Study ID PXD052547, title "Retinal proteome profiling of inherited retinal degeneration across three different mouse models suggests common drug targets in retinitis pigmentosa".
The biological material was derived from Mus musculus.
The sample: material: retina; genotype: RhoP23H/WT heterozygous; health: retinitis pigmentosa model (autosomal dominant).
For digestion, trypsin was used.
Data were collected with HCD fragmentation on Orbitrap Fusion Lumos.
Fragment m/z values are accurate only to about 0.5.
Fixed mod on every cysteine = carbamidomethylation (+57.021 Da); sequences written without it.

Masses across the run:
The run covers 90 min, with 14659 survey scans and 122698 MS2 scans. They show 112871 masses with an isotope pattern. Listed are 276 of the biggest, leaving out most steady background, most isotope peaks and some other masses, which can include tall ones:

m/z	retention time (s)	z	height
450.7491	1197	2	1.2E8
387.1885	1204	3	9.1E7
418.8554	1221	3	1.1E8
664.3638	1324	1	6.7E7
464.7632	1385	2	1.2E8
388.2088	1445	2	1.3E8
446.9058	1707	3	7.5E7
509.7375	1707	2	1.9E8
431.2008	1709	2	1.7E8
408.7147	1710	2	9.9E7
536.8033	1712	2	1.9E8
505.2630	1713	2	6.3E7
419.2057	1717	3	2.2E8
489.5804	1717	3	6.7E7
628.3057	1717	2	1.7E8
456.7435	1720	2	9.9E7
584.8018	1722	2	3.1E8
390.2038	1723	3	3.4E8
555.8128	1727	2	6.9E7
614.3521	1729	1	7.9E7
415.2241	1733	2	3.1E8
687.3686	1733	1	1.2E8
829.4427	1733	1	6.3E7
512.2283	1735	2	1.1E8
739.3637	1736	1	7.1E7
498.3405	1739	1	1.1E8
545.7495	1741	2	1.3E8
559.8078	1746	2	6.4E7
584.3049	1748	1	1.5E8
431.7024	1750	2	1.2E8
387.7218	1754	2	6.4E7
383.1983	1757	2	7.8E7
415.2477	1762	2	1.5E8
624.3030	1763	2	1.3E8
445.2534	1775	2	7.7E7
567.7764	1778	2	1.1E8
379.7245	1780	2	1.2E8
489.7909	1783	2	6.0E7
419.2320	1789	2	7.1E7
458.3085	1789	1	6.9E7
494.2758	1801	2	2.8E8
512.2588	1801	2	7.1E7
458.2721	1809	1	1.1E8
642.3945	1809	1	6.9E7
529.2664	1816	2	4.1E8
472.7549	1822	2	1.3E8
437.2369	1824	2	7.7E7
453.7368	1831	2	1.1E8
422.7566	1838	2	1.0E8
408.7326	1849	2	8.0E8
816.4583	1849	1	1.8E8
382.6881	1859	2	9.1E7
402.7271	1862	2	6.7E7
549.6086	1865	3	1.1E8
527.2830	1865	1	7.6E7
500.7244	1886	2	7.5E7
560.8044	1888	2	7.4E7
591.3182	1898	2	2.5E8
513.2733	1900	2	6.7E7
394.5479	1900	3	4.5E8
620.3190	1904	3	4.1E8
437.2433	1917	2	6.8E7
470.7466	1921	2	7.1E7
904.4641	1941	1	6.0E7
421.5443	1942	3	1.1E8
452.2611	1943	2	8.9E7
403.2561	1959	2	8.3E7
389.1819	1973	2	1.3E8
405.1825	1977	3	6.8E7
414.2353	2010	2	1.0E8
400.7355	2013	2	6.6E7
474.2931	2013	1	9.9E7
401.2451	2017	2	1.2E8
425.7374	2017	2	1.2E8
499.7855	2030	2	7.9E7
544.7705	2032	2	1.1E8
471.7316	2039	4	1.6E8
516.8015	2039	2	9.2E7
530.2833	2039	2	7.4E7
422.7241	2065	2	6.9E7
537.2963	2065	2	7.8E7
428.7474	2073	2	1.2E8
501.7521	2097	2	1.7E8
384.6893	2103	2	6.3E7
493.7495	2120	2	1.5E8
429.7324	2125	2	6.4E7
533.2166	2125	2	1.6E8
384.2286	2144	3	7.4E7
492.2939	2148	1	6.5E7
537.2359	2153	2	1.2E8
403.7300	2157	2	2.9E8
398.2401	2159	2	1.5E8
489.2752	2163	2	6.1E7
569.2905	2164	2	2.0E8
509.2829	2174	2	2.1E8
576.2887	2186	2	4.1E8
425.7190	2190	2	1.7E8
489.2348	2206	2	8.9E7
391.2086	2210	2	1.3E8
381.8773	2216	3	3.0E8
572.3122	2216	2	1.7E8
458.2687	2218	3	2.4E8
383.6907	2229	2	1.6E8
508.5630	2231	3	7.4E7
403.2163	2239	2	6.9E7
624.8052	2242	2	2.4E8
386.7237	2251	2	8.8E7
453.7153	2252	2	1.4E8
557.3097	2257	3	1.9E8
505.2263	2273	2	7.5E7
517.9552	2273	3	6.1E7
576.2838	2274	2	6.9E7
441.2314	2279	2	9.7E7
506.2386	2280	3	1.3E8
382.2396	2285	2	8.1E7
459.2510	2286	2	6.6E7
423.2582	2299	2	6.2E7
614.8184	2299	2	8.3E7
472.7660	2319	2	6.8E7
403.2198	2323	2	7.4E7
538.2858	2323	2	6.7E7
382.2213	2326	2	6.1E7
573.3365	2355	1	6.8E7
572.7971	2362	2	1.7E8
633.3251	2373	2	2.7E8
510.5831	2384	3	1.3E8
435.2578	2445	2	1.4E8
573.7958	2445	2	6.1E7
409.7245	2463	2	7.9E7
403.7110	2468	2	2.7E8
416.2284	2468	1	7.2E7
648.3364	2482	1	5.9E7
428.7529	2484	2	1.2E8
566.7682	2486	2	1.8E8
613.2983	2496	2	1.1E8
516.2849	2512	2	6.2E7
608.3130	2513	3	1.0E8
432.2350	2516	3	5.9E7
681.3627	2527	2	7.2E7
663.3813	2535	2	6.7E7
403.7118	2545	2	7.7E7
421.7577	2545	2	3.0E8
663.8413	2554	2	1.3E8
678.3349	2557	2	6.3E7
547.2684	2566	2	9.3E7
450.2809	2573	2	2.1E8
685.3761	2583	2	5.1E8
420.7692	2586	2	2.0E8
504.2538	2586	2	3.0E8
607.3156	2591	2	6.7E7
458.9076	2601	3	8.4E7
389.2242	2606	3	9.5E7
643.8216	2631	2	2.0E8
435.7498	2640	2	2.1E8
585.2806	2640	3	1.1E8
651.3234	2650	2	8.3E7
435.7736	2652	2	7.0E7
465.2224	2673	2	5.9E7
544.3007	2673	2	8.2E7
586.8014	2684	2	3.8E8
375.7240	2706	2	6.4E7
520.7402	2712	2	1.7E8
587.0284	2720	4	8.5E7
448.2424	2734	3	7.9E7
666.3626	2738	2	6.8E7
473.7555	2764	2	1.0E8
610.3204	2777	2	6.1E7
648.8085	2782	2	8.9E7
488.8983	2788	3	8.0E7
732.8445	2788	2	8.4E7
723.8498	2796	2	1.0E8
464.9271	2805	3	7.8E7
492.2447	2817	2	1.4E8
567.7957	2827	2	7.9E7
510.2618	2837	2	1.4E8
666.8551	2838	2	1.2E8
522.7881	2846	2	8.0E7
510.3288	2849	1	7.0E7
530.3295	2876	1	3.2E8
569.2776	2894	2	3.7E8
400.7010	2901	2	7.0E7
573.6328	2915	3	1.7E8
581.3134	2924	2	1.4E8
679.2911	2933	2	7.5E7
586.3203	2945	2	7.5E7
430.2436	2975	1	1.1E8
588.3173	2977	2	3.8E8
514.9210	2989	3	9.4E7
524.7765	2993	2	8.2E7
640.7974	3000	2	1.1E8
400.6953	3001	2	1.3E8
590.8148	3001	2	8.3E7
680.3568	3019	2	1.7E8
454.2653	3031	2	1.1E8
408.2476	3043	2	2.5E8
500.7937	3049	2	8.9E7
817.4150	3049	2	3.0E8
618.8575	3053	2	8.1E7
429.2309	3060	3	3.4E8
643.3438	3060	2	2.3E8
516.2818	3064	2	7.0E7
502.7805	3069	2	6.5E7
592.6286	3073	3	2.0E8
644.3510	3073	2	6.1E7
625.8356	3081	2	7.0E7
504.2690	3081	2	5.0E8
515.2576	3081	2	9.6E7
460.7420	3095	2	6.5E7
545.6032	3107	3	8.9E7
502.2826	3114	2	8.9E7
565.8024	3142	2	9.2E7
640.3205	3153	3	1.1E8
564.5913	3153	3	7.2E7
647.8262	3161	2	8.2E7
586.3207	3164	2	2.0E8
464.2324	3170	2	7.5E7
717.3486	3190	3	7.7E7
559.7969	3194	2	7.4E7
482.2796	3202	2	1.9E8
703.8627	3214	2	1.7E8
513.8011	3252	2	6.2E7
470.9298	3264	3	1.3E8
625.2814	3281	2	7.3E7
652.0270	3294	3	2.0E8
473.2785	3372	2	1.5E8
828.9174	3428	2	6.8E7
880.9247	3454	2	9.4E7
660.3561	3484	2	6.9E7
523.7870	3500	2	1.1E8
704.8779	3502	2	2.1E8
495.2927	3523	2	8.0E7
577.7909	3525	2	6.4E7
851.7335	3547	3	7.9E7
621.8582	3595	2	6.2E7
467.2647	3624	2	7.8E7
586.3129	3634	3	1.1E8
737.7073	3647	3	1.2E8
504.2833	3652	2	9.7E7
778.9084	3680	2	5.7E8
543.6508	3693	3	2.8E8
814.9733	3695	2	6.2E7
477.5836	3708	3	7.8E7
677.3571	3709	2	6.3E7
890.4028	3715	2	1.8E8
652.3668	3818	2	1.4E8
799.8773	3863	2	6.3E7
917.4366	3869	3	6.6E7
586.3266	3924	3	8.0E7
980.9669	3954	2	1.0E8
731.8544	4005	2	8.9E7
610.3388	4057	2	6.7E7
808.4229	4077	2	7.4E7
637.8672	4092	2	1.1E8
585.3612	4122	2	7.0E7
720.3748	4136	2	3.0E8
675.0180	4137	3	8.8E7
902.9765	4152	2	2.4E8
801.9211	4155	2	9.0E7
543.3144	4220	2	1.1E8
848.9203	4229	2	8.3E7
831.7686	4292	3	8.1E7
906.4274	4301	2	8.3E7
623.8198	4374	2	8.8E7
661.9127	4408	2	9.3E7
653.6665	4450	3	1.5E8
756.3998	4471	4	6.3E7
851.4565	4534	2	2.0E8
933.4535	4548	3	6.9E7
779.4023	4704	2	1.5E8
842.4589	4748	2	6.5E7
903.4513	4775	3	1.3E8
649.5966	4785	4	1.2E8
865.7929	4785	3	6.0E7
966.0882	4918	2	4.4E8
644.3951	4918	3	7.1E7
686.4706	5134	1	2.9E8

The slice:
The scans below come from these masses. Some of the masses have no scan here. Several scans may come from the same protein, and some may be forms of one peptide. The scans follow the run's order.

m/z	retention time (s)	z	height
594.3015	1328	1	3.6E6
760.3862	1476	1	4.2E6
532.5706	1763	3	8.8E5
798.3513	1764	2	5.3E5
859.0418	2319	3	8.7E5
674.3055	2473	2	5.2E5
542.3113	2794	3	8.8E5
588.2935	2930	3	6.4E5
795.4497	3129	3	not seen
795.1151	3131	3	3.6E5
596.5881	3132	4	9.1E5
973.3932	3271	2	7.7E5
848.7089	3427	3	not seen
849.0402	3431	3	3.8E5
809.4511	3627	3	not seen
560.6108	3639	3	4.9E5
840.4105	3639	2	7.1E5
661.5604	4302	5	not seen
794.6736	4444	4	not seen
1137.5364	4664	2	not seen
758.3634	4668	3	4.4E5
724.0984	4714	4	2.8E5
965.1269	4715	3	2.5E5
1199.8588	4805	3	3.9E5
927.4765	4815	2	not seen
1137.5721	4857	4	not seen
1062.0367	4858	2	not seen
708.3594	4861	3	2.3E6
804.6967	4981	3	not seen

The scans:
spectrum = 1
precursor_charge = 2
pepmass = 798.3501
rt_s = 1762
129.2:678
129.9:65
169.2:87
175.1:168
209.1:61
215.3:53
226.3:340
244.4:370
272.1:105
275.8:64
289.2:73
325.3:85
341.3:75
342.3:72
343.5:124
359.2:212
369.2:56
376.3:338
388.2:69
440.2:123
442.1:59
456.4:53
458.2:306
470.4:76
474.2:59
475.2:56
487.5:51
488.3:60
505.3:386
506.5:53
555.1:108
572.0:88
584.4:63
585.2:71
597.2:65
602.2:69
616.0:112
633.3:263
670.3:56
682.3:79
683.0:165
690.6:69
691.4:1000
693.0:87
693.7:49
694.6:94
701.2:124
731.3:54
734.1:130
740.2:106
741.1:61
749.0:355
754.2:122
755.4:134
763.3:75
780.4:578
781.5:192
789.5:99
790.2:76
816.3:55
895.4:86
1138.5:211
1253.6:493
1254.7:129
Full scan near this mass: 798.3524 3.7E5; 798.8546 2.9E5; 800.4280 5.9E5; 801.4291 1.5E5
Labelled peaks:
175.1 → y1
272.1 → y2-NH3
289.2 → y2
325.3 → b3-H2O
359.2 → y3-NH3
376.3 → y3
440.2 → b4-H2O
458.2 → b4
488.3 → y4-NH3
505.3 → y4
633.3 → y5
691.4 → y11²⁺
701.2 → b6
749.0 → y12²⁺
780.4 → y6
781.5 → y6 13C
789.5 → prec-H2O²⁺
816.3 → b7
895.4 → y7
1138.5 → y9
1253.6 → y10
1254.7 → y10 13C
Suggested sequence: VDKDNEDFQESNR, 0.99
From: Ceruloplasmin (Cp, Q61147)

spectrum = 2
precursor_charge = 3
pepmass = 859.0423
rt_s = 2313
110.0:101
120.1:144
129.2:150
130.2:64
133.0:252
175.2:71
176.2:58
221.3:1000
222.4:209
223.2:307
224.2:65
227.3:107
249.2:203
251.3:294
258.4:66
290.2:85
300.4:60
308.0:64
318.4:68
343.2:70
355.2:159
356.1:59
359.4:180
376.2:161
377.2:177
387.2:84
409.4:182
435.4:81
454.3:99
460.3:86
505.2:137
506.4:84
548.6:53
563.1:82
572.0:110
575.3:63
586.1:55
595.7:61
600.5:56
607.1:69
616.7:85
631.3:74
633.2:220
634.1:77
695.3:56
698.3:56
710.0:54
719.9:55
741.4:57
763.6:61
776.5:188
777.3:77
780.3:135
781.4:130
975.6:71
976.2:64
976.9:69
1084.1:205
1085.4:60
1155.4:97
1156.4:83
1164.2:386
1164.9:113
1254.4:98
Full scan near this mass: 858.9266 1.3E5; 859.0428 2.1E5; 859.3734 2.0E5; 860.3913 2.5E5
Against scan 1, this peptide measures about 979.42 Da heavier. The peaks in common include that scan's y1, y3, y4, y5 and y6.
Labelled peaks:
120.1 → imm. F
175.2 → y1
221.3 → a2
249.2 → b2
376.2 → y3
505.2 → y4
633.2 → y5
634.1 → y5 13C
776.5 → b13²⁺ or y19³⁺
780.3 → y6
976.2 → y16²⁺
1084.1 → y18²⁺
1155.4 → y19-NH3²⁺ or y19-H2O²⁺
1164.2 → y19²⁺
1254.4 → y10
Suggested sequence: TFCSEPEKVDKDN[Deamidated]EDFQESNR, 0.75; TFCSEPEKVDKDNEDFQESNR isolated at M+1, 0.10
The extra dalton could be deamidation or an isotope peak.
From: Ceruloplasmin (Cp, Q61147)

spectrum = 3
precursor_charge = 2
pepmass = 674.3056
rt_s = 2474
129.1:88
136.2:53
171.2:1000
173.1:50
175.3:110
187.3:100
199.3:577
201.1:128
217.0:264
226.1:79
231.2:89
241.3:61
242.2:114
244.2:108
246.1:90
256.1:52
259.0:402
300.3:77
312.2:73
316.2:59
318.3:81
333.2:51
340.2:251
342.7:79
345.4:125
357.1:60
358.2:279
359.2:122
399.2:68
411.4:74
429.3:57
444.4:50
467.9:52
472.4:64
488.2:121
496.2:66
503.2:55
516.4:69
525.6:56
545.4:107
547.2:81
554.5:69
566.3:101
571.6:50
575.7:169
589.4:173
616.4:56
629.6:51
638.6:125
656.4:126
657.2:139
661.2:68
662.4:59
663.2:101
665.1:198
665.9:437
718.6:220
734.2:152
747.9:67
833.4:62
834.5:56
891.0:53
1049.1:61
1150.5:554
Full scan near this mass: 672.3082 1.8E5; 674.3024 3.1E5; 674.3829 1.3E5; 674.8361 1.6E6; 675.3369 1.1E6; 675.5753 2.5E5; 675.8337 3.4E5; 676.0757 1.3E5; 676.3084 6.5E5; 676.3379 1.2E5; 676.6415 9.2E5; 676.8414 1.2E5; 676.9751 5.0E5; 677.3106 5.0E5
Labelled peaks:
175.3 → y1
231.2 → a2
241.3 → b2-H2O
259.0 → b2
340.2 → b3-H2O
345.4 → y3
358.2 → b3
429.3 → a4
545.4 → y11²⁺
547.2 → y5
Suggested sequence: EEVVGGDDSDGLR, 0.99
From: Transcriptional repressor protein YY1 (Yy1, Q00899)

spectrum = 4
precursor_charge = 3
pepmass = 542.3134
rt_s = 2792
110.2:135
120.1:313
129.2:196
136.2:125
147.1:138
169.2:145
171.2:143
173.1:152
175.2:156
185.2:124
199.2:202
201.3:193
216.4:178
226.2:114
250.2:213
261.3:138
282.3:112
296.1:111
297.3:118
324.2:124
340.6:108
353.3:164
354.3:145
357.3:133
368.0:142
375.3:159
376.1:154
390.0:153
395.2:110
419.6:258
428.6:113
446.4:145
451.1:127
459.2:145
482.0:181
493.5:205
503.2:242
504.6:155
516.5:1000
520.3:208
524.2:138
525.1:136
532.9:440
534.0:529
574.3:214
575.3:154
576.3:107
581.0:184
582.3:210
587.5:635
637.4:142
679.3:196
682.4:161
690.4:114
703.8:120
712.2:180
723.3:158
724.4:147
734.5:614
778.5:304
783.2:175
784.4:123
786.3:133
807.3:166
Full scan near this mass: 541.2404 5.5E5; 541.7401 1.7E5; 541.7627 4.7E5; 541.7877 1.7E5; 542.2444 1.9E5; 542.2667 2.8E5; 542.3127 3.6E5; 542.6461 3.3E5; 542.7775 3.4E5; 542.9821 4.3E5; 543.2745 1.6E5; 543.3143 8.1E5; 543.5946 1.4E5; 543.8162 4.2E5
Labelled peaks:
120.1 → imm. F
175.2 → y1
226.2 → b2
340.6 → b7²⁺
390.0 → b8²⁺
446.4 → b9²⁺
459.2 → y4
516.5 → y5
582.3 → b6
587.5 → y6
734.5 → y7
778.5 → b8
Suggested sequence: PKPASTPVIFAGGQVR, 0.99
From: Pcbp3 protein (Pcbp3, Q8CFQ6)

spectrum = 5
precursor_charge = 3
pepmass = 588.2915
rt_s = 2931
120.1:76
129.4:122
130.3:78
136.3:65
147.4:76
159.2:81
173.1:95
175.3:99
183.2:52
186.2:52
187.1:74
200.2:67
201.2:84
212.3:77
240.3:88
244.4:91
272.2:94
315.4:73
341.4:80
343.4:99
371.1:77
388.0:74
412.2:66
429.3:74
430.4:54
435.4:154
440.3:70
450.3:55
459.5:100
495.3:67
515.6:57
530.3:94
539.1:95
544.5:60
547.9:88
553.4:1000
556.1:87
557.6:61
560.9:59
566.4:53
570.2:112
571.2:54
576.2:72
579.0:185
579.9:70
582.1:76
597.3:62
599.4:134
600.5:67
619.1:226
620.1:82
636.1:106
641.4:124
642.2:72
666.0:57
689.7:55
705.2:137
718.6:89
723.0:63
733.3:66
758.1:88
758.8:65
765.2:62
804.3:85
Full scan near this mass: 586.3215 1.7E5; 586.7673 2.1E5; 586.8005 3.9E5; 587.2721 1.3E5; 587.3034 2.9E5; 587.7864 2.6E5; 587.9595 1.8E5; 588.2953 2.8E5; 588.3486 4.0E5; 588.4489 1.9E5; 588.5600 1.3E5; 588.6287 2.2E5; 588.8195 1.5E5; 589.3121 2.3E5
Labelled peaks: nothing assigned
Suggested sequence: no reliable match

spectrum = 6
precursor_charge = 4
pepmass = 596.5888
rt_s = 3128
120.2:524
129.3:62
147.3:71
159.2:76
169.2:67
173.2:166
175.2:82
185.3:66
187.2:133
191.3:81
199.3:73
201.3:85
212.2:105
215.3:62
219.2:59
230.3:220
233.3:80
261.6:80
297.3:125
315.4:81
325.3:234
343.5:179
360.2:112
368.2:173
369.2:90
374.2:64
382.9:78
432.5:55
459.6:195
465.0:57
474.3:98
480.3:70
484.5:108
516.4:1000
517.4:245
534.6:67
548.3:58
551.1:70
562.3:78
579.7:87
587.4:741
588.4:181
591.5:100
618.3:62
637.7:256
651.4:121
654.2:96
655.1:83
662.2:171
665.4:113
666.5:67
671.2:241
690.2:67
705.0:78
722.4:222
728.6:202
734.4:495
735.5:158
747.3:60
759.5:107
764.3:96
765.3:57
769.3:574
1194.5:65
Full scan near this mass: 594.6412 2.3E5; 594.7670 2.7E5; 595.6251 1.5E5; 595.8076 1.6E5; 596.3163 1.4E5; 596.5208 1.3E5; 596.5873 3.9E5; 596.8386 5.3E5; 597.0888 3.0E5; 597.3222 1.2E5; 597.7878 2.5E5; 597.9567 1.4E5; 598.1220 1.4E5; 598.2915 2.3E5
Compared with scan 4, this peptide measures about 758.41 Da heavier. Shared peaks include scan 4's y1, y4, y5, y6 and y7. Shifted by that mass, divided by the ion's charge: that scan's b8²⁺ to 769.3 (b15²⁺ here).
Labelled peaks:
120.2 → imm. F
129.3 → b2
175.2 → y1
212.2 → b3-H2O
230.3 → b3
315.4 → a4
325.3 → b4-H2O
343.5 → b4
368.2 → y7²⁺
459.6 → y4
516.4 → y5
517.4 → y5 13C
587.4 → y6
588.4 → y6 13C
671.2 → b13²⁺
734.4 → y7
735.5 → y7 13C
759.5 → b7
769.3 → b15²⁺
Suggested sequence: GATIPYRPKPASTPVIFAGGQVR, 0.99
From: Pcbp3 protein (Pcbp3, Q8CFQ6)

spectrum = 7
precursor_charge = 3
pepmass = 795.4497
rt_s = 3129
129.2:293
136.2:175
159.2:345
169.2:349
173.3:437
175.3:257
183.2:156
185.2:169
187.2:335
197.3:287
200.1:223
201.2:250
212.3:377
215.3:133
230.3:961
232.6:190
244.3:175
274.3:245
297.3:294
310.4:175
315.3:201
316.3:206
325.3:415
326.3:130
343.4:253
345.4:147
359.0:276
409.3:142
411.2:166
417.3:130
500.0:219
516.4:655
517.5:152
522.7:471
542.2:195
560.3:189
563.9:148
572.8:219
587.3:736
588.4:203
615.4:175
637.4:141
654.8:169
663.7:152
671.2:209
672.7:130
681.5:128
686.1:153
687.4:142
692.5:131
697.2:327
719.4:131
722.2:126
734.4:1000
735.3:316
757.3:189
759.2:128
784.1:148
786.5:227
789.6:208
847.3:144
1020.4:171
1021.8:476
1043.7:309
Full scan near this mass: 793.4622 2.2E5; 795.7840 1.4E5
Labelled peaks:
129.2 → b2
136.2 → imm. Y
175.3 → y1
230.3 → b3
274.3 → y2
315.3 → a4
325.3 → b4-H2O
343.4 → b4
516.4 → y5
517.5 → y5 13C
522.7 → y10²⁺
572.8 → y11²⁺
587.3 → y6
588.4 → y6 13C
671.2 → b13²⁺
681.5 → y19³⁺
734.4 → y7
735.3 → y7 13C
1043.7 → y10
Suggested sequence: GATIPYRPKPASTPVIFAGGQVR isolated at M+1, 0.80; GATIPYR[Deamidated]PKPASTPVIFAGGQVR, 0.10
The extra dalton could be deamidation or an isotope peak.
From: Pcbp3 protein (Pcbp3, Q8CFQ6)

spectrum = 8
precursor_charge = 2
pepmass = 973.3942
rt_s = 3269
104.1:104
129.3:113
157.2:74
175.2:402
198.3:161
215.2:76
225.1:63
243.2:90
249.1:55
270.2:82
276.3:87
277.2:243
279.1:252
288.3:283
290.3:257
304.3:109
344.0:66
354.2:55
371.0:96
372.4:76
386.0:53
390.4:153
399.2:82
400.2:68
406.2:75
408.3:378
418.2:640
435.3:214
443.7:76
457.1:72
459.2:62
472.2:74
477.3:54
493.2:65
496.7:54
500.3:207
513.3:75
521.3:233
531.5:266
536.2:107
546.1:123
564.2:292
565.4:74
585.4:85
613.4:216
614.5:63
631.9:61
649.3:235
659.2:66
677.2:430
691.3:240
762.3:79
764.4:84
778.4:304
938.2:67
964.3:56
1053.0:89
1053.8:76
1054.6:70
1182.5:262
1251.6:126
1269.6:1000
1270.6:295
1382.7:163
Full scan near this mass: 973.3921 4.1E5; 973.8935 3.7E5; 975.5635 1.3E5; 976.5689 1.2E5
Labelled peaks:
104.1 → imm. M
175.2 → y1
270.2 → b3-H2O
288.3 → b3
290.3 → y2
418.2 → y3
435.3 → b4
513.3 → y4-H2O
531.5 → y4
536.2 → a5
564.2 → b5
565.4 → b5 13C
677.2 → b6
691.3 → y5
764.4 → b7
778.4 → y6
1182.5 → y9
1251.6 → y10-H2O
1269.6 → y10
1270.6 → y10 13C
1382.7 → y11
Suggested sequence: GVMM[Oxidation]ELSEDCSCIQDR, 0.85; GVM[Oxidation]MELSEDCSCIQDR, 0.10
The peaks do not settle the modification site.
From: Gamma-crystallin C (Crygc, Q61597)

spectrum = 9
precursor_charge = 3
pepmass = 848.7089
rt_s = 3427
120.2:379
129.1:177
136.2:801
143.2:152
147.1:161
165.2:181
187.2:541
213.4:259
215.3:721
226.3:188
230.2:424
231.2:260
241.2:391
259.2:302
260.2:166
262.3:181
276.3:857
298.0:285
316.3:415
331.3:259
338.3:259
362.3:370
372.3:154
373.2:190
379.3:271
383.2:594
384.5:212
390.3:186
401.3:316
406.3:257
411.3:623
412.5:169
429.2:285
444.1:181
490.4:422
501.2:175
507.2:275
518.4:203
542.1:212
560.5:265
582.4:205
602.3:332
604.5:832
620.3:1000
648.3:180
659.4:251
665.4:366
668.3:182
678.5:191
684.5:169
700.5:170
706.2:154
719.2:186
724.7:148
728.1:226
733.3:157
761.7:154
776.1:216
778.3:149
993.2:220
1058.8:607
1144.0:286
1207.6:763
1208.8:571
Labelled peaks:
120.2 → imm. F
129.1 → y1-H2O
136.2 → imm. Y
147.1 → y1
241.2 → b2-H2O
259.2 → b2
262.3 → y2
316.3 → b3
372.3 → y3-H2O
373.2 → y3-NH3
390.3 → y3
411.3 → b4-H2O
429.2 → b4
518.4 → y4
648.3 → y5-NH3
665.4 → y5
684.5 → y11²⁺
706.2 → y17³⁺
778.3 → y6
993.2 → y16²⁺
1058.8 → y17²⁺
1144.0 → y19²⁺
Suggested sequence: EEGLMQSCNQMHASYLFQQDK, 0.99
From: Glutamate decarboxylase 2 (Gad2, P48320)

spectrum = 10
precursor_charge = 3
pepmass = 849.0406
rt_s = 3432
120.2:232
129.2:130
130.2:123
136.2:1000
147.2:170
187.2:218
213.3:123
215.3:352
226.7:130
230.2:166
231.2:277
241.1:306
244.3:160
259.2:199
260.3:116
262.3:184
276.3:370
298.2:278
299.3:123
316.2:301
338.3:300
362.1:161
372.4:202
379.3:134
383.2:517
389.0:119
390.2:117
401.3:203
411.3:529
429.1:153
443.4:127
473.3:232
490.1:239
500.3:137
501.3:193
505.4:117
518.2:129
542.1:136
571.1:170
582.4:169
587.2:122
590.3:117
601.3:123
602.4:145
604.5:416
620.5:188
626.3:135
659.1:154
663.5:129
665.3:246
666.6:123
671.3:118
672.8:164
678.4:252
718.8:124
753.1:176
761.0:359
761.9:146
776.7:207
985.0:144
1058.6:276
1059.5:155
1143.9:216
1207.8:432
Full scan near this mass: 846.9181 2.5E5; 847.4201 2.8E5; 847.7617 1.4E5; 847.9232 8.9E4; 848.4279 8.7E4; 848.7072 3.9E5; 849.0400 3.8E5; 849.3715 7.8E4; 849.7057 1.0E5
Labelled peaks:
120.2 → imm. F
129.2 → y1-H2O
136.2 → imm. Y
147.2 → y1
215.3 → b4²⁺
231.2 → a2
241.1 → b2-H2O
259.2 → b2
262.3 → y2
298.2 → b3-H2O
316.2 → b3
411.3 → b4-H2O
429.1 → b4
500.3 → y4-H2O
501.3 → y4-NH3
518.2 → y4
665.3 → y5
671.3 → b6-NH3
1058.6 → y17²⁺
1143.9 → y19²⁺
1207.8 → y20²⁺
Suggested sequence: EEGLMQSCNQMHASYLFQQDK isolated at M+1, 0.90
From: Glutamate decarboxylase 2 (Gad2, P48320)

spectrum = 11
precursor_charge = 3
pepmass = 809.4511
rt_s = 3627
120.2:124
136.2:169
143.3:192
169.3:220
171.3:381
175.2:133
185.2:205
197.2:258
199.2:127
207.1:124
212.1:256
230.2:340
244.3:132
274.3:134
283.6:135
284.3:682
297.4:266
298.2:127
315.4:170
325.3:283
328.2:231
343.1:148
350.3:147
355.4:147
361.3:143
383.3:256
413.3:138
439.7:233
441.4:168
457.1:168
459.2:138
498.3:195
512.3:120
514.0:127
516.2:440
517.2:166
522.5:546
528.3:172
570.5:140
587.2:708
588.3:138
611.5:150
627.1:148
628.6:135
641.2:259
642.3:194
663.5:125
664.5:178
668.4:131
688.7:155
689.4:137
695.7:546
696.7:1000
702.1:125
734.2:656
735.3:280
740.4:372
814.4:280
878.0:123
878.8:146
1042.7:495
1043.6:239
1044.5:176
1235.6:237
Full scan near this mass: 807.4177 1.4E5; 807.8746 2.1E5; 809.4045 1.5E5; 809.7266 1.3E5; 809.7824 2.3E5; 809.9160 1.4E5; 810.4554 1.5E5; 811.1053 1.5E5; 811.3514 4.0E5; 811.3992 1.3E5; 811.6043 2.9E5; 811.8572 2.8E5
Relative to scan 6, the neutral mass is about 43.01 Da heavier. The peaks in common include that scan's b4, y1, y4, y5, y6 and y7.
Labelled peaks:
120.2 → imm. F
136.2 → imm. Y
175.2 → y1
212.1 → b3-H2O
230.2 → b3 or y4²⁺
274.3 → y2
343.1 → b4
459.2 → y4
498.3 → y5-H2O
516.2 → y5
517.2 → y5 13C
522.5 → y10²⁺
587.2 → y6
588.3 → y6 13C
695.7 → y19³⁺
734.2 → y7
735.3 → y7 13C
1042.7 → y19²⁺
Suggested sequence: GATIPYRPK[Carbamyl]PASTPVIFAGGQVR, 0.85
From: Pcbp3 protein (Pcbp3, Q8CFQ6)

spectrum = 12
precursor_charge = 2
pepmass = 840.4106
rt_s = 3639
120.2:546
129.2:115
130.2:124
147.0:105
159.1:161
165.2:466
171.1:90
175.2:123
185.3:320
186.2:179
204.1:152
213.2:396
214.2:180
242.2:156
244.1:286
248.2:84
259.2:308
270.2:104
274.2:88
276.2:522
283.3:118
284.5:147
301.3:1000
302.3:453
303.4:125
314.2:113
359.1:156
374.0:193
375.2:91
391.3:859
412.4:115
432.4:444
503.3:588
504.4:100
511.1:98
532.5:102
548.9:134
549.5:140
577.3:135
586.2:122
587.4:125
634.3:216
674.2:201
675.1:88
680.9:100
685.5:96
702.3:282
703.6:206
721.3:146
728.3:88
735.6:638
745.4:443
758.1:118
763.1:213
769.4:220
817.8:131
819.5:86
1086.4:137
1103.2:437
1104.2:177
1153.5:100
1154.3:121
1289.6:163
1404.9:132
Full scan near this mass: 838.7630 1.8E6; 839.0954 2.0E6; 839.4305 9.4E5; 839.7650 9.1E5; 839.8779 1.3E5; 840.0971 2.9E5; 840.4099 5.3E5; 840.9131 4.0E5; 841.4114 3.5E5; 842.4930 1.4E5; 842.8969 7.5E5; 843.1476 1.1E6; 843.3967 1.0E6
Labelled peaks:
159.1 → imm. W
175.2 → y1
248.2 → a2
259.2 → b2-NH3
270.2 → y2-H2O
276.2 → b2
374.0 → b3-NH3
391.3 → b3
432.4 → y4
503.3 → y5
504.4 → y5 13C
577.3 → b4
634.3 → b5
674.2 → y6
675.1 → y6 13C
721.3 → b6
745.4 → y7
1289.6 → y12
1404.9 → y13
Suggested sequence: FQDWGSVDAK[Carbamyl]AGSLR, 0.90
From: Gamma-crystallin C (Crygc, Q61597)

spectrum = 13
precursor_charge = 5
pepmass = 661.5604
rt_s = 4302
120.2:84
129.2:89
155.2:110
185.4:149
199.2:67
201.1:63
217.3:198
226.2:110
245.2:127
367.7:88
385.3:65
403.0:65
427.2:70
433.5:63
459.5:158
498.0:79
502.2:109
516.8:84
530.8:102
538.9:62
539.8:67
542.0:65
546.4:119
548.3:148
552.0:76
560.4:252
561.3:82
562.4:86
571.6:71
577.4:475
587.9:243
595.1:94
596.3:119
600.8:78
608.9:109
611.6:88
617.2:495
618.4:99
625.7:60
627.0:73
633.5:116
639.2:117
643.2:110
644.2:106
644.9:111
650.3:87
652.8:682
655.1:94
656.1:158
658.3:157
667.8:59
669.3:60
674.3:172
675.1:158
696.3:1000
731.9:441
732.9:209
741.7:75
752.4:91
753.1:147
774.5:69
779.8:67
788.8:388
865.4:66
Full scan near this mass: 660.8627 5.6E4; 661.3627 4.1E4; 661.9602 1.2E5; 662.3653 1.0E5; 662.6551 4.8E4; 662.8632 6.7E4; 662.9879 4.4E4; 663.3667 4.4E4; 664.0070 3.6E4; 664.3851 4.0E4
Labelled peaks:
403.0 → y6²⁺
459.5 → y7²⁺ or y3
516.8 → y8²⁺
560.4 → b12²⁺ or y9²⁺
577.4 → y16³⁺ or b18³⁺
596.3 → y4
617.2 → b13²⁺ or y10²⁺
658.3 → prec-H2O⁵⁺
669.3 → b7
674.3 → b14²⁺
696.3 → y12²⁺
731.9 → b15²⁺
788.8 → b16²⁺
Suggested sequence: KVADALANAAGHLDDLPGALSALSDLHAHK[Carbamyl]LR, 0.85
From: Alpha globin 1 (Hba-a1, Q91VB8)

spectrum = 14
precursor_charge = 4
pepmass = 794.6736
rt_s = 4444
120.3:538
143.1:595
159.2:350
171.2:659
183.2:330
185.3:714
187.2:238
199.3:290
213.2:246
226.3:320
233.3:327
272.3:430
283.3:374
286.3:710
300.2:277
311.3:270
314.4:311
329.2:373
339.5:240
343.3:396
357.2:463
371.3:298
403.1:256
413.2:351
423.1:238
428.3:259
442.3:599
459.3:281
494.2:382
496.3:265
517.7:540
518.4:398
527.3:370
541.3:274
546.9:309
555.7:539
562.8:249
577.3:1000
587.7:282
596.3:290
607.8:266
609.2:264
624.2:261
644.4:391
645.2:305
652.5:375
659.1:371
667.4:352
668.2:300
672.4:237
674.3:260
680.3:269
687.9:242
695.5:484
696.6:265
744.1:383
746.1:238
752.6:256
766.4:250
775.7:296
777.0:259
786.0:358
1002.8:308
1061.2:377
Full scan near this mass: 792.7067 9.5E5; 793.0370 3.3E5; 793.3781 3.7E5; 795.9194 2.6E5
Labelled peaks:
143.1 → a2
171.2 → b2
286.3 → b3
357.2 → b4
403.1 → y6²⁺
459.3 → y3
496.3 → b11²⁺
541.3 → b6
577.3 → y16³⁺
596.3 → y4
667.4 → y5
752.6 → y13²⁺
1002.8 → y29³⁺
Suggested sequence: VADALANAAGHLDDLPGALSALSDLHAHK[Carbamyl]LR, 0.40
From: Alpha globin 1 (Hba-a1, Q91VB8), if the peptide is right

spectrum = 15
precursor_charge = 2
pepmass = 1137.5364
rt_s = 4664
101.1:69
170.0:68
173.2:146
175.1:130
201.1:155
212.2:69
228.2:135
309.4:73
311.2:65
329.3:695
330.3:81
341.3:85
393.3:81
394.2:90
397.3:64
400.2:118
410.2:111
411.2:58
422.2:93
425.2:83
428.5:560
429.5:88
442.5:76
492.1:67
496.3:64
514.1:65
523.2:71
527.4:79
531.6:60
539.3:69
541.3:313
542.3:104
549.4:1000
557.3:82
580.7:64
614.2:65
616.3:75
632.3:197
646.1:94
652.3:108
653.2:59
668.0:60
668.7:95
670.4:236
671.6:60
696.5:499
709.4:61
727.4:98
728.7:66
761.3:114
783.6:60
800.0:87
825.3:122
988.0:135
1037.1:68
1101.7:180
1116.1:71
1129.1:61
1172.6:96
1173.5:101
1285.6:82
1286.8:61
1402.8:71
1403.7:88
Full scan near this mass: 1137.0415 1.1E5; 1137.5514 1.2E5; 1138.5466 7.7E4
Labelled peaks:
173.2 → a2
175.1 → y1
201.1 → b2
311.2 → b3-H2O
329.3 → b3
400.2 → a4
410.2 → b4-H2O
428.5 → b4
429.5 → b4 13C
523.2 → b5-H2O
541.3 → b5
542.3 → b5 13C
549.4 → y4
652.3 → b6-H2O
653.2 → b6-H2O 13C
670.4 → b6
696.5 → y5
709.4 → b7-H2O
727.4 → b7
825.3 → y6
1037.1 → y16²⁺
1101.7 → y8
1172.6 → b10
1285.6 → b11
Suggested sequence: SLQVLEGCWVLYEM[Oxidation]PNYR isolated at M+1, 0.90
From: Gamma-crystallin C (Crygc, Q61597)

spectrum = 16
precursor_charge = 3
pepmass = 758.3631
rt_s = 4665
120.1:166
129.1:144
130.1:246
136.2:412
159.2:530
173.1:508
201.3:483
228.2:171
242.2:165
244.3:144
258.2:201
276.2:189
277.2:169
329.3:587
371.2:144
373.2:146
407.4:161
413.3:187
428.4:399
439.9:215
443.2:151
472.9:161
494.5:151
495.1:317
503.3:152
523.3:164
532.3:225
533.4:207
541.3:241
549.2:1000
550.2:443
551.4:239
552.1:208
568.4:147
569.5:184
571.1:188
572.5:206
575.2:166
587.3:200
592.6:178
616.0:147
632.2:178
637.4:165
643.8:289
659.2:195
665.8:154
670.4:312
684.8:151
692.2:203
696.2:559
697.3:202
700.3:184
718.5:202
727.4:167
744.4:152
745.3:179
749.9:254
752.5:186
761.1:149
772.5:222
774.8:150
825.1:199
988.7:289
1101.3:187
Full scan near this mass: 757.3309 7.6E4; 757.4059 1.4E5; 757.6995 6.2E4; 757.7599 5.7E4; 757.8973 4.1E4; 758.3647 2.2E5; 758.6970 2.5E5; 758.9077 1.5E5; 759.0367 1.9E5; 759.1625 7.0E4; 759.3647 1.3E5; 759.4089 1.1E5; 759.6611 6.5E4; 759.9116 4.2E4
Labelled peaks:
136.2 → imm. Y
159.2 → imm. W
173.1 → a2
201.3 → b2
329.3 → b3
413.3 → y6²⁺
428.4 → b4
495.1 → y7²⁺
523.3 → b5-H2O
532.3 → y4-NH3
541.3 → b5
549.2 → y4
550.2 → y4 13C
670.4 → b6
696.2 → y5
697.3 → y5 13C
727.4 → b7
752.5 → prec-H2O³⁺
Suggested sequence: SLQVLEGCWVLYEM[Oxidation]PNYR, 0.99
From: Gamma-crystallin C (Crygc, Q61597)

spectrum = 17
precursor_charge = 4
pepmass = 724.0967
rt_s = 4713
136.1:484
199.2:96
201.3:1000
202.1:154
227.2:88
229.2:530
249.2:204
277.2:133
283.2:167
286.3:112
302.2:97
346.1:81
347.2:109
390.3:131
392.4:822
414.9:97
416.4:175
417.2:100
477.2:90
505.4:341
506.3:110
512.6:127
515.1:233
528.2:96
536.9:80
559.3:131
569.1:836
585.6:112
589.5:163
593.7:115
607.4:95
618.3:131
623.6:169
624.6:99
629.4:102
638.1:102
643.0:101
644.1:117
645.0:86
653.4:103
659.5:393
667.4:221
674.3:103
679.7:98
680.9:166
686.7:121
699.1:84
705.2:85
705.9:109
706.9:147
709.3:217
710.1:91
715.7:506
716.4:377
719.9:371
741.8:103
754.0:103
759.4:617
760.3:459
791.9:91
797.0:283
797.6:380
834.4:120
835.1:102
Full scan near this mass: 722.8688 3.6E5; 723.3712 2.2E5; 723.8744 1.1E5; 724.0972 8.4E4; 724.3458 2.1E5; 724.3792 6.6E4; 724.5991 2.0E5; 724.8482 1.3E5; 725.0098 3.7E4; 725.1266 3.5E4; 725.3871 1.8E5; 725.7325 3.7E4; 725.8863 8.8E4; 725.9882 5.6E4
Labelled peaks:
136.1 → imm. Y
201.3 → a2
229.2 → b2
286.3 → y2-NH3
392.4 → b3
416.4 → y3
505.4 → b4
506.3 → b4 13C
653.4 → b12²⁺
659.5 → y5
715.7 → b14-H2O²⁺ or y20³⁺
719.9 → prec-H2O⁴⁺
759.4 → y13²⁺
Suggested sequence: DLYILMSHTSGSAAEAFAHTMQDLQR, 0.99
From: Retinol-binding protein 3 (Rbp3, P49194)

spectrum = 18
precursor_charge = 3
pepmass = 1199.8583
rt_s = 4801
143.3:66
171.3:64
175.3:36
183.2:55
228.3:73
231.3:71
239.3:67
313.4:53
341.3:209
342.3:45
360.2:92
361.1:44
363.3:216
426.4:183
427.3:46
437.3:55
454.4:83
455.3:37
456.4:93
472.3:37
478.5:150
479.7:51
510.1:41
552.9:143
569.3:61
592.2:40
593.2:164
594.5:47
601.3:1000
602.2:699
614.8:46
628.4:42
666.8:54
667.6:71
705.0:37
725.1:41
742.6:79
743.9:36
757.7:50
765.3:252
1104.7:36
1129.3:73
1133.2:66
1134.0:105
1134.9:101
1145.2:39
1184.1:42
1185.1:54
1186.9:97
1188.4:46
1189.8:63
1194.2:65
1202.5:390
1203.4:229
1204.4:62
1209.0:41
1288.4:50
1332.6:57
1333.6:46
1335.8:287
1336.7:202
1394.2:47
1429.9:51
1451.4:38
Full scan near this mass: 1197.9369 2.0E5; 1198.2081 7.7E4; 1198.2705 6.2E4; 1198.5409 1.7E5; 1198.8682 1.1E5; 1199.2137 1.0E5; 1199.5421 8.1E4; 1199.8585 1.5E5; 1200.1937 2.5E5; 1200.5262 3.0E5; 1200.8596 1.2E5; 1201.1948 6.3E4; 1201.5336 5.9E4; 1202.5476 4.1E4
Labelled peaks:
143.3 → a2
175.3 → y1
341.3 → b4
363.3 → y3
426.4 → a5
454.4 → b5
478.5 → y4
552.9 → y10²⁺
569.3 → b6
593.2 → y5
601.3 → y11²⁺
765.3 → y7
1104.7 → y10
1134.0 → b22²⁺
1186.9 → y22²⁺
1194.2 → prec-H2O³⁺
1332.6 → y12
1333.6 → y12 13C
1335.8 → y25²⁺
Suggested sequence: LGLGIDEDDPTVDDTSAAVTEEMPPLEGDDDTSR with a sodium ion in place of a proton (+21.982 Da) (unlocalised), 0.40
From: Heat shock protein HSP 90-alpha (Hsp90aa1, P07901), if the peptide is right

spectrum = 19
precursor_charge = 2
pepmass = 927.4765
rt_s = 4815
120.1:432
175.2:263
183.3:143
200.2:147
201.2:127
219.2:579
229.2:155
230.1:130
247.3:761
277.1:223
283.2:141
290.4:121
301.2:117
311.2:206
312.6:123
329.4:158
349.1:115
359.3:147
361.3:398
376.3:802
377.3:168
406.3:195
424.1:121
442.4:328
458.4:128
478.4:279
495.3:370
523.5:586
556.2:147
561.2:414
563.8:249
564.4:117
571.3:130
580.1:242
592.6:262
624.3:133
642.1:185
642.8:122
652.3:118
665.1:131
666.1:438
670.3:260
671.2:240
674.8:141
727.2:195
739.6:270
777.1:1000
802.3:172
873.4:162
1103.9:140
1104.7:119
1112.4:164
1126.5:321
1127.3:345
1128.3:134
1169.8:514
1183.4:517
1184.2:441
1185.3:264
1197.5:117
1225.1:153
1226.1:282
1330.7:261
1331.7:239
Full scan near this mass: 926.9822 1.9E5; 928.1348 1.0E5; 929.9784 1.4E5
Labelled peaks:
175.2 → y1
219.2 → a2
229.2 → b2-H2O
247.3 → b2
290.4 → y2
361.3 → y3
376.3 → b3
377.3 → b3 13C
495.3 → a4
523.5 → b4
561.2 → y5
563.8 → y11²⁺
592.6 → y12²⁺
652.3 → b5-H2O
666.1 → y13²⁺
670.3 → b5
727.2 → b6
739.6 → y14²⁺
802.3 → y7
873.4 → y8
1126.5 → y11
1183.4 → y12
1184.2 → y12 13C
1330.7 → y13
1331.7 → y13 13C
Suggested sequence: FVEFFGPGVAQLSIADR isolated at M+1, 0.80
From: Cytoplasmic aconitate hydratase (Aco1, P28271), if the peptide is right

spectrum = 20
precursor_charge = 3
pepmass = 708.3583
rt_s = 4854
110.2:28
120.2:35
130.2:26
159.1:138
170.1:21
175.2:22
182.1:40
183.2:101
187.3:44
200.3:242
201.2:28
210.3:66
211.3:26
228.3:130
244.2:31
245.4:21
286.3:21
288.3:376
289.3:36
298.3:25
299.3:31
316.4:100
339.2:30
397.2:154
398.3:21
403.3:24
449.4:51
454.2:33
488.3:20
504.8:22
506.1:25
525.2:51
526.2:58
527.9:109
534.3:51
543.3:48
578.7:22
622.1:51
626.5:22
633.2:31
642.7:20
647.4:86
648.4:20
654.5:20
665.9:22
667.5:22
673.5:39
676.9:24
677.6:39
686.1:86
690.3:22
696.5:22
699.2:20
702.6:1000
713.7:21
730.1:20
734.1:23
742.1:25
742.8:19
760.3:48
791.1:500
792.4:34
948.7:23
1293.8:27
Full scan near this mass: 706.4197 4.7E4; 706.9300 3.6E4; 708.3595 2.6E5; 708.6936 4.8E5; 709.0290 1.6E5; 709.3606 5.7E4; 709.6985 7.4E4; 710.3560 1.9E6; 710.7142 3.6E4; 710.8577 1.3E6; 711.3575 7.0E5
Labelled peaks:
110.2 → imm. H
159.1 → imm. W
175.2 → y1
200.3 → a2
228.3 → b2
288.3 → y2
397.2 → b3-NH3
398.3 → b3-NH3 13C
403.3 → y3
449.4 → y7²⁺
525.2 → b4-H2O
526.2 → b4-NH3
527.9 → y13³⁺
534.3 → y4
543.3 → b4
622.1 → y10²⁺
647.4 → y5
648.4 → y5 13C
686.1 → y11²⁺
702.6 → prec-H2O³⁺
760.3 → y6
791.1 → y13²⁺
948.7 → y15²⁺
Suggested sequence: QVWEPLQDTEHLIMDLR, 0.99
From: Retinol-binding protein 3 (Rbp3, P49194)

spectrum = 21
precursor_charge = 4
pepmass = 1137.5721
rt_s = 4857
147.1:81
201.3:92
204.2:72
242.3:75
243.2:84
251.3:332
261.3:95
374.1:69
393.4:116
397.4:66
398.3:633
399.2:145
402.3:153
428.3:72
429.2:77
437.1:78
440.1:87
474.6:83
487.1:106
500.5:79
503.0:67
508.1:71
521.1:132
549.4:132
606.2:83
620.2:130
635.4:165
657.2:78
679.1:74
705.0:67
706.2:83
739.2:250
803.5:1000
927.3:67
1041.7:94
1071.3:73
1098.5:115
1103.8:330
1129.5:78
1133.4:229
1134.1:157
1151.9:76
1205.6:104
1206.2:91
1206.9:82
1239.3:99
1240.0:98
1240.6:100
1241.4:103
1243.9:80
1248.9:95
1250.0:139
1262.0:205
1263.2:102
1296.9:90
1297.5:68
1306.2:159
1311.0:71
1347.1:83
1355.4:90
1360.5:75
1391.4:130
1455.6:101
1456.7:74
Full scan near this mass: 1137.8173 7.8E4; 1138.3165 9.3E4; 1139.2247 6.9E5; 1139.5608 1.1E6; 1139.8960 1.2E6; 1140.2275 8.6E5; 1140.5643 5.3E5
Labelled peaks:
147.1 → y1
251.3 → b2
261.3 → y4²⁺
393.4 → y3
398.3 → b3
399.2 → b3 13C
402.3 → y7²⁺
508.1 → b9²⁺
606.2 → b11²⁺
635.4 → y5
706.2 → b13²⁺
803.5 → y7
927.3 → b17²⁺
1103.8 → b30³⁺
1205.6 → b21²⁺
1296.9 → b23-H2O²⁺
1355.4 → b24²⁺
1455.6 → b26²⁺
Suggested sequence: IHFPLATYAPVISAEK[Carbamyl]AYHEQLSVAEITNACFEPANQM[Oxidation]VK, 0.60
From: Tubulin alpha-1A chain (Tuba1a, P68369) (or a close relative), if the peptide is right

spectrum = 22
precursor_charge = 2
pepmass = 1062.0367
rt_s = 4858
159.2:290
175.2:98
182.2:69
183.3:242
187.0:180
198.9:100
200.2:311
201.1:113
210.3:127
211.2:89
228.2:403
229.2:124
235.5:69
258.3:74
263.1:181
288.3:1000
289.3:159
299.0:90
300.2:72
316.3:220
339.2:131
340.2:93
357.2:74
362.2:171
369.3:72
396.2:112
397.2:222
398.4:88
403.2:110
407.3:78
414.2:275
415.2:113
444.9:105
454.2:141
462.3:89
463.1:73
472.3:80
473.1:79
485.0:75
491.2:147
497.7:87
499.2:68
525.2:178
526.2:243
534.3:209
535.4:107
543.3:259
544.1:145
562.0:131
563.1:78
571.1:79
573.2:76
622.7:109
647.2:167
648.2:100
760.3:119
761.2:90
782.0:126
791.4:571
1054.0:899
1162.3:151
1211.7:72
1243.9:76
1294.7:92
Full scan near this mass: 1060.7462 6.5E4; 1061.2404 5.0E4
Same neutral mass as scan 20, at another charge and at about the same time. Recurring here: that scan's b4, y1, y2, y3, y4, y5, y6 and y13²⁺.
Labelled peaks:
159.2 → imm. W
175.2 → y1
200.2 → a2
210.3 → b2-H2O
228.2 → b2
288.3 → y2
396.2 → b3-H2O
397.2 → b3-NH3
403.2 → y3
414.2 → b3
525.2 → b4-H2O
526.2 → b4-NH3
534.3 → y4
543.3 → b4
647.2 → y5
760.3 → y6
791.4 → y13²⁺
Suggested sequence: QVWEPLQDTEHLIMDLR, 0.99
From: Retinol-binding protein 3 (Rbp3, P49194)

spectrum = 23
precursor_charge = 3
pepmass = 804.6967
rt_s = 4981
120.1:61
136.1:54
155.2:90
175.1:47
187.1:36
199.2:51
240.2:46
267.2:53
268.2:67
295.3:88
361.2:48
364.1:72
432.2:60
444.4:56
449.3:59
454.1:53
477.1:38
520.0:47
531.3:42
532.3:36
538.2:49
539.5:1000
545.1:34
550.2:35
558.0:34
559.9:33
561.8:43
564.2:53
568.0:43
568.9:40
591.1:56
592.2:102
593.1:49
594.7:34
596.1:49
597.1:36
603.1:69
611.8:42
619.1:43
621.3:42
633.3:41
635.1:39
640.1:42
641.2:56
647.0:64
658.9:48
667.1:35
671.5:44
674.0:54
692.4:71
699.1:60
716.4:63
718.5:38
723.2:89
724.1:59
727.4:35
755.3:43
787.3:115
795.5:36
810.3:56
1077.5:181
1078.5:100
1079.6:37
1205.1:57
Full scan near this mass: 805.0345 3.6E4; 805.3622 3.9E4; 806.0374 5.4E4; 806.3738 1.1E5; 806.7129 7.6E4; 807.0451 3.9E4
Labelled peaks:
120.1 → imm. F
136.1 → imm. Y
175.1 → y1
267.2 → a2
295.3 → b2
361.2 → y3
364.1 → b3-H2O
432.2 → y4
539.5 → y10²⁺
592.2 → y5
593.1 → y5 13C
611.8 → b11²⁺
723.2 → y6
810.3 → y7
1077.5 → y10
Suggested sequence: MYSIN[Deamidated]GYTFGSLPGLSMCAADR, 0.40
From: Ceruloplasmin (Cp, Q61147), if the peptide is right

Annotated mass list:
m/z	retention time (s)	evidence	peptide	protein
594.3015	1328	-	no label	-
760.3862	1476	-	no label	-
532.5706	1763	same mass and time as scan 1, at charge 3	VDKDNEDFQESNR	Cp
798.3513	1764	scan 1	VDKDNEDFQESNR	Cp
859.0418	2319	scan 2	TFCSEPEKVDKDN[Deamidated]EDFQESNR (uncertain)	Cp
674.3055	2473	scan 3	EEVVGGDDSDGLR	Yy1
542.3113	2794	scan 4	PKPASTPVIFAGGQVR	Pcbp3
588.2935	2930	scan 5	no label	-
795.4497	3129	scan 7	GATIPYRPKPASTPVIFAGGQVR isolated at M+1 (uncertain)	Pcbp3
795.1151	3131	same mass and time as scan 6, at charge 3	GATIPYRPKPASTPVIFAGGQVR	Pcbp3
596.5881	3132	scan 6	GATIPYRPKPASTPVIFAGGQVR	Pcbp3
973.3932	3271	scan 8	GVMM[Oxidation]ELSEDCSCIQDR (site uncertain)	Crygc
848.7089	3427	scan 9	EEGLMQSCNQMHASYLFQQDK	Gad2
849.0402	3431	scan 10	EEGLMQSCNQMHASYLFQQDK isolated at M+1	Gad2
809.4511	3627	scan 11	GATIPYRPK[Carbamyl]PASTPVIFAGGQVR	Pcbp3
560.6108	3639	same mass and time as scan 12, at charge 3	FQDWGSVDAK[Carbamyl]AGSLR	Crygc
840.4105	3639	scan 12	FQDWGSVDAK[Carbamyl]AGSLR	Crygc
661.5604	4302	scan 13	KVADALANAAGHLDDLPGALSALSDLHAHK[Carbamyl]LR	Hba-a1
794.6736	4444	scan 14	VADALANAAGHLDDLPGALSALSDLHAHK[Carbamyl]LR (only a guess)	Hba-a1, if the peptide is right
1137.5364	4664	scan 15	SLQVLEGCWVLYEM[Oxidation]PNYR isolated at M+1	Crygc
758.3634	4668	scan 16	SLQVLEGCWVLYEM[Oxidation]PNYR	Crygc
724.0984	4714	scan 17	DLYILMSHTSGSAAEAFAHTMQDLQR	Rbp3
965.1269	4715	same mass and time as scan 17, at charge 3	DLYILMSHTSGSAAEAFAHTMQDLQR	Rbp3
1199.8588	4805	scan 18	LGLGIDEDDPTVDDTSAAVTEEMPPLEGDDDTSR, carrying a sodium ion in place of a proton (+21.982 Da) at an undetermined site (only a guess)	Hsp90aa1, if the peptide is right
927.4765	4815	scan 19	FVEFFGPGVAQLSIADR isolated at M+1 (uncertain)	Aco1, if the peptide is right
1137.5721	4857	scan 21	IHFPLATYAPVISAEK[Carbamyl]AYHEQLSVAEITNACFEPANQM[Oxidation]VK (uncertain)	Tuba1a (or a close relative), if the peptide is right
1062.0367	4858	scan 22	QVWEPLQDTEHLIMDLR	Rbp3
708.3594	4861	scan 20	QVWEPLQDTEHLIMDLR	Rbp3
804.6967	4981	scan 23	MYSIN[Deamidated]GYTFGSLPGLSMCAADR (only a guess)	Cp, if the peptide is right

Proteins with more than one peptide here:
- Scans 1 and 2: 2 peptides of Ceruloplasmin (Cp, Q61147). These scans cover residues 237-257 of its 1061 residues. Scan 23 may belong here too.
- Scans 4, 6, 7 and 11: 2 peptides of Pcbp3 protein (Pcbp3, Q8CFQ6). These scans cover residues 173-195 of its 249 residues.
- Scans 8, 12, 15 and 16: 3 peptides of Gamma-crystallin C (Crygc, Q61597). These scans cover residues 100-115, 123-140 and 154-168 of its 174 residues.
- Scans 17, 20 and 22: 2 peptides of Retinol-binding protein 3 (Rbp3, P49194). These scans cover residues 461-477 and 837-862 of its 1234 residues.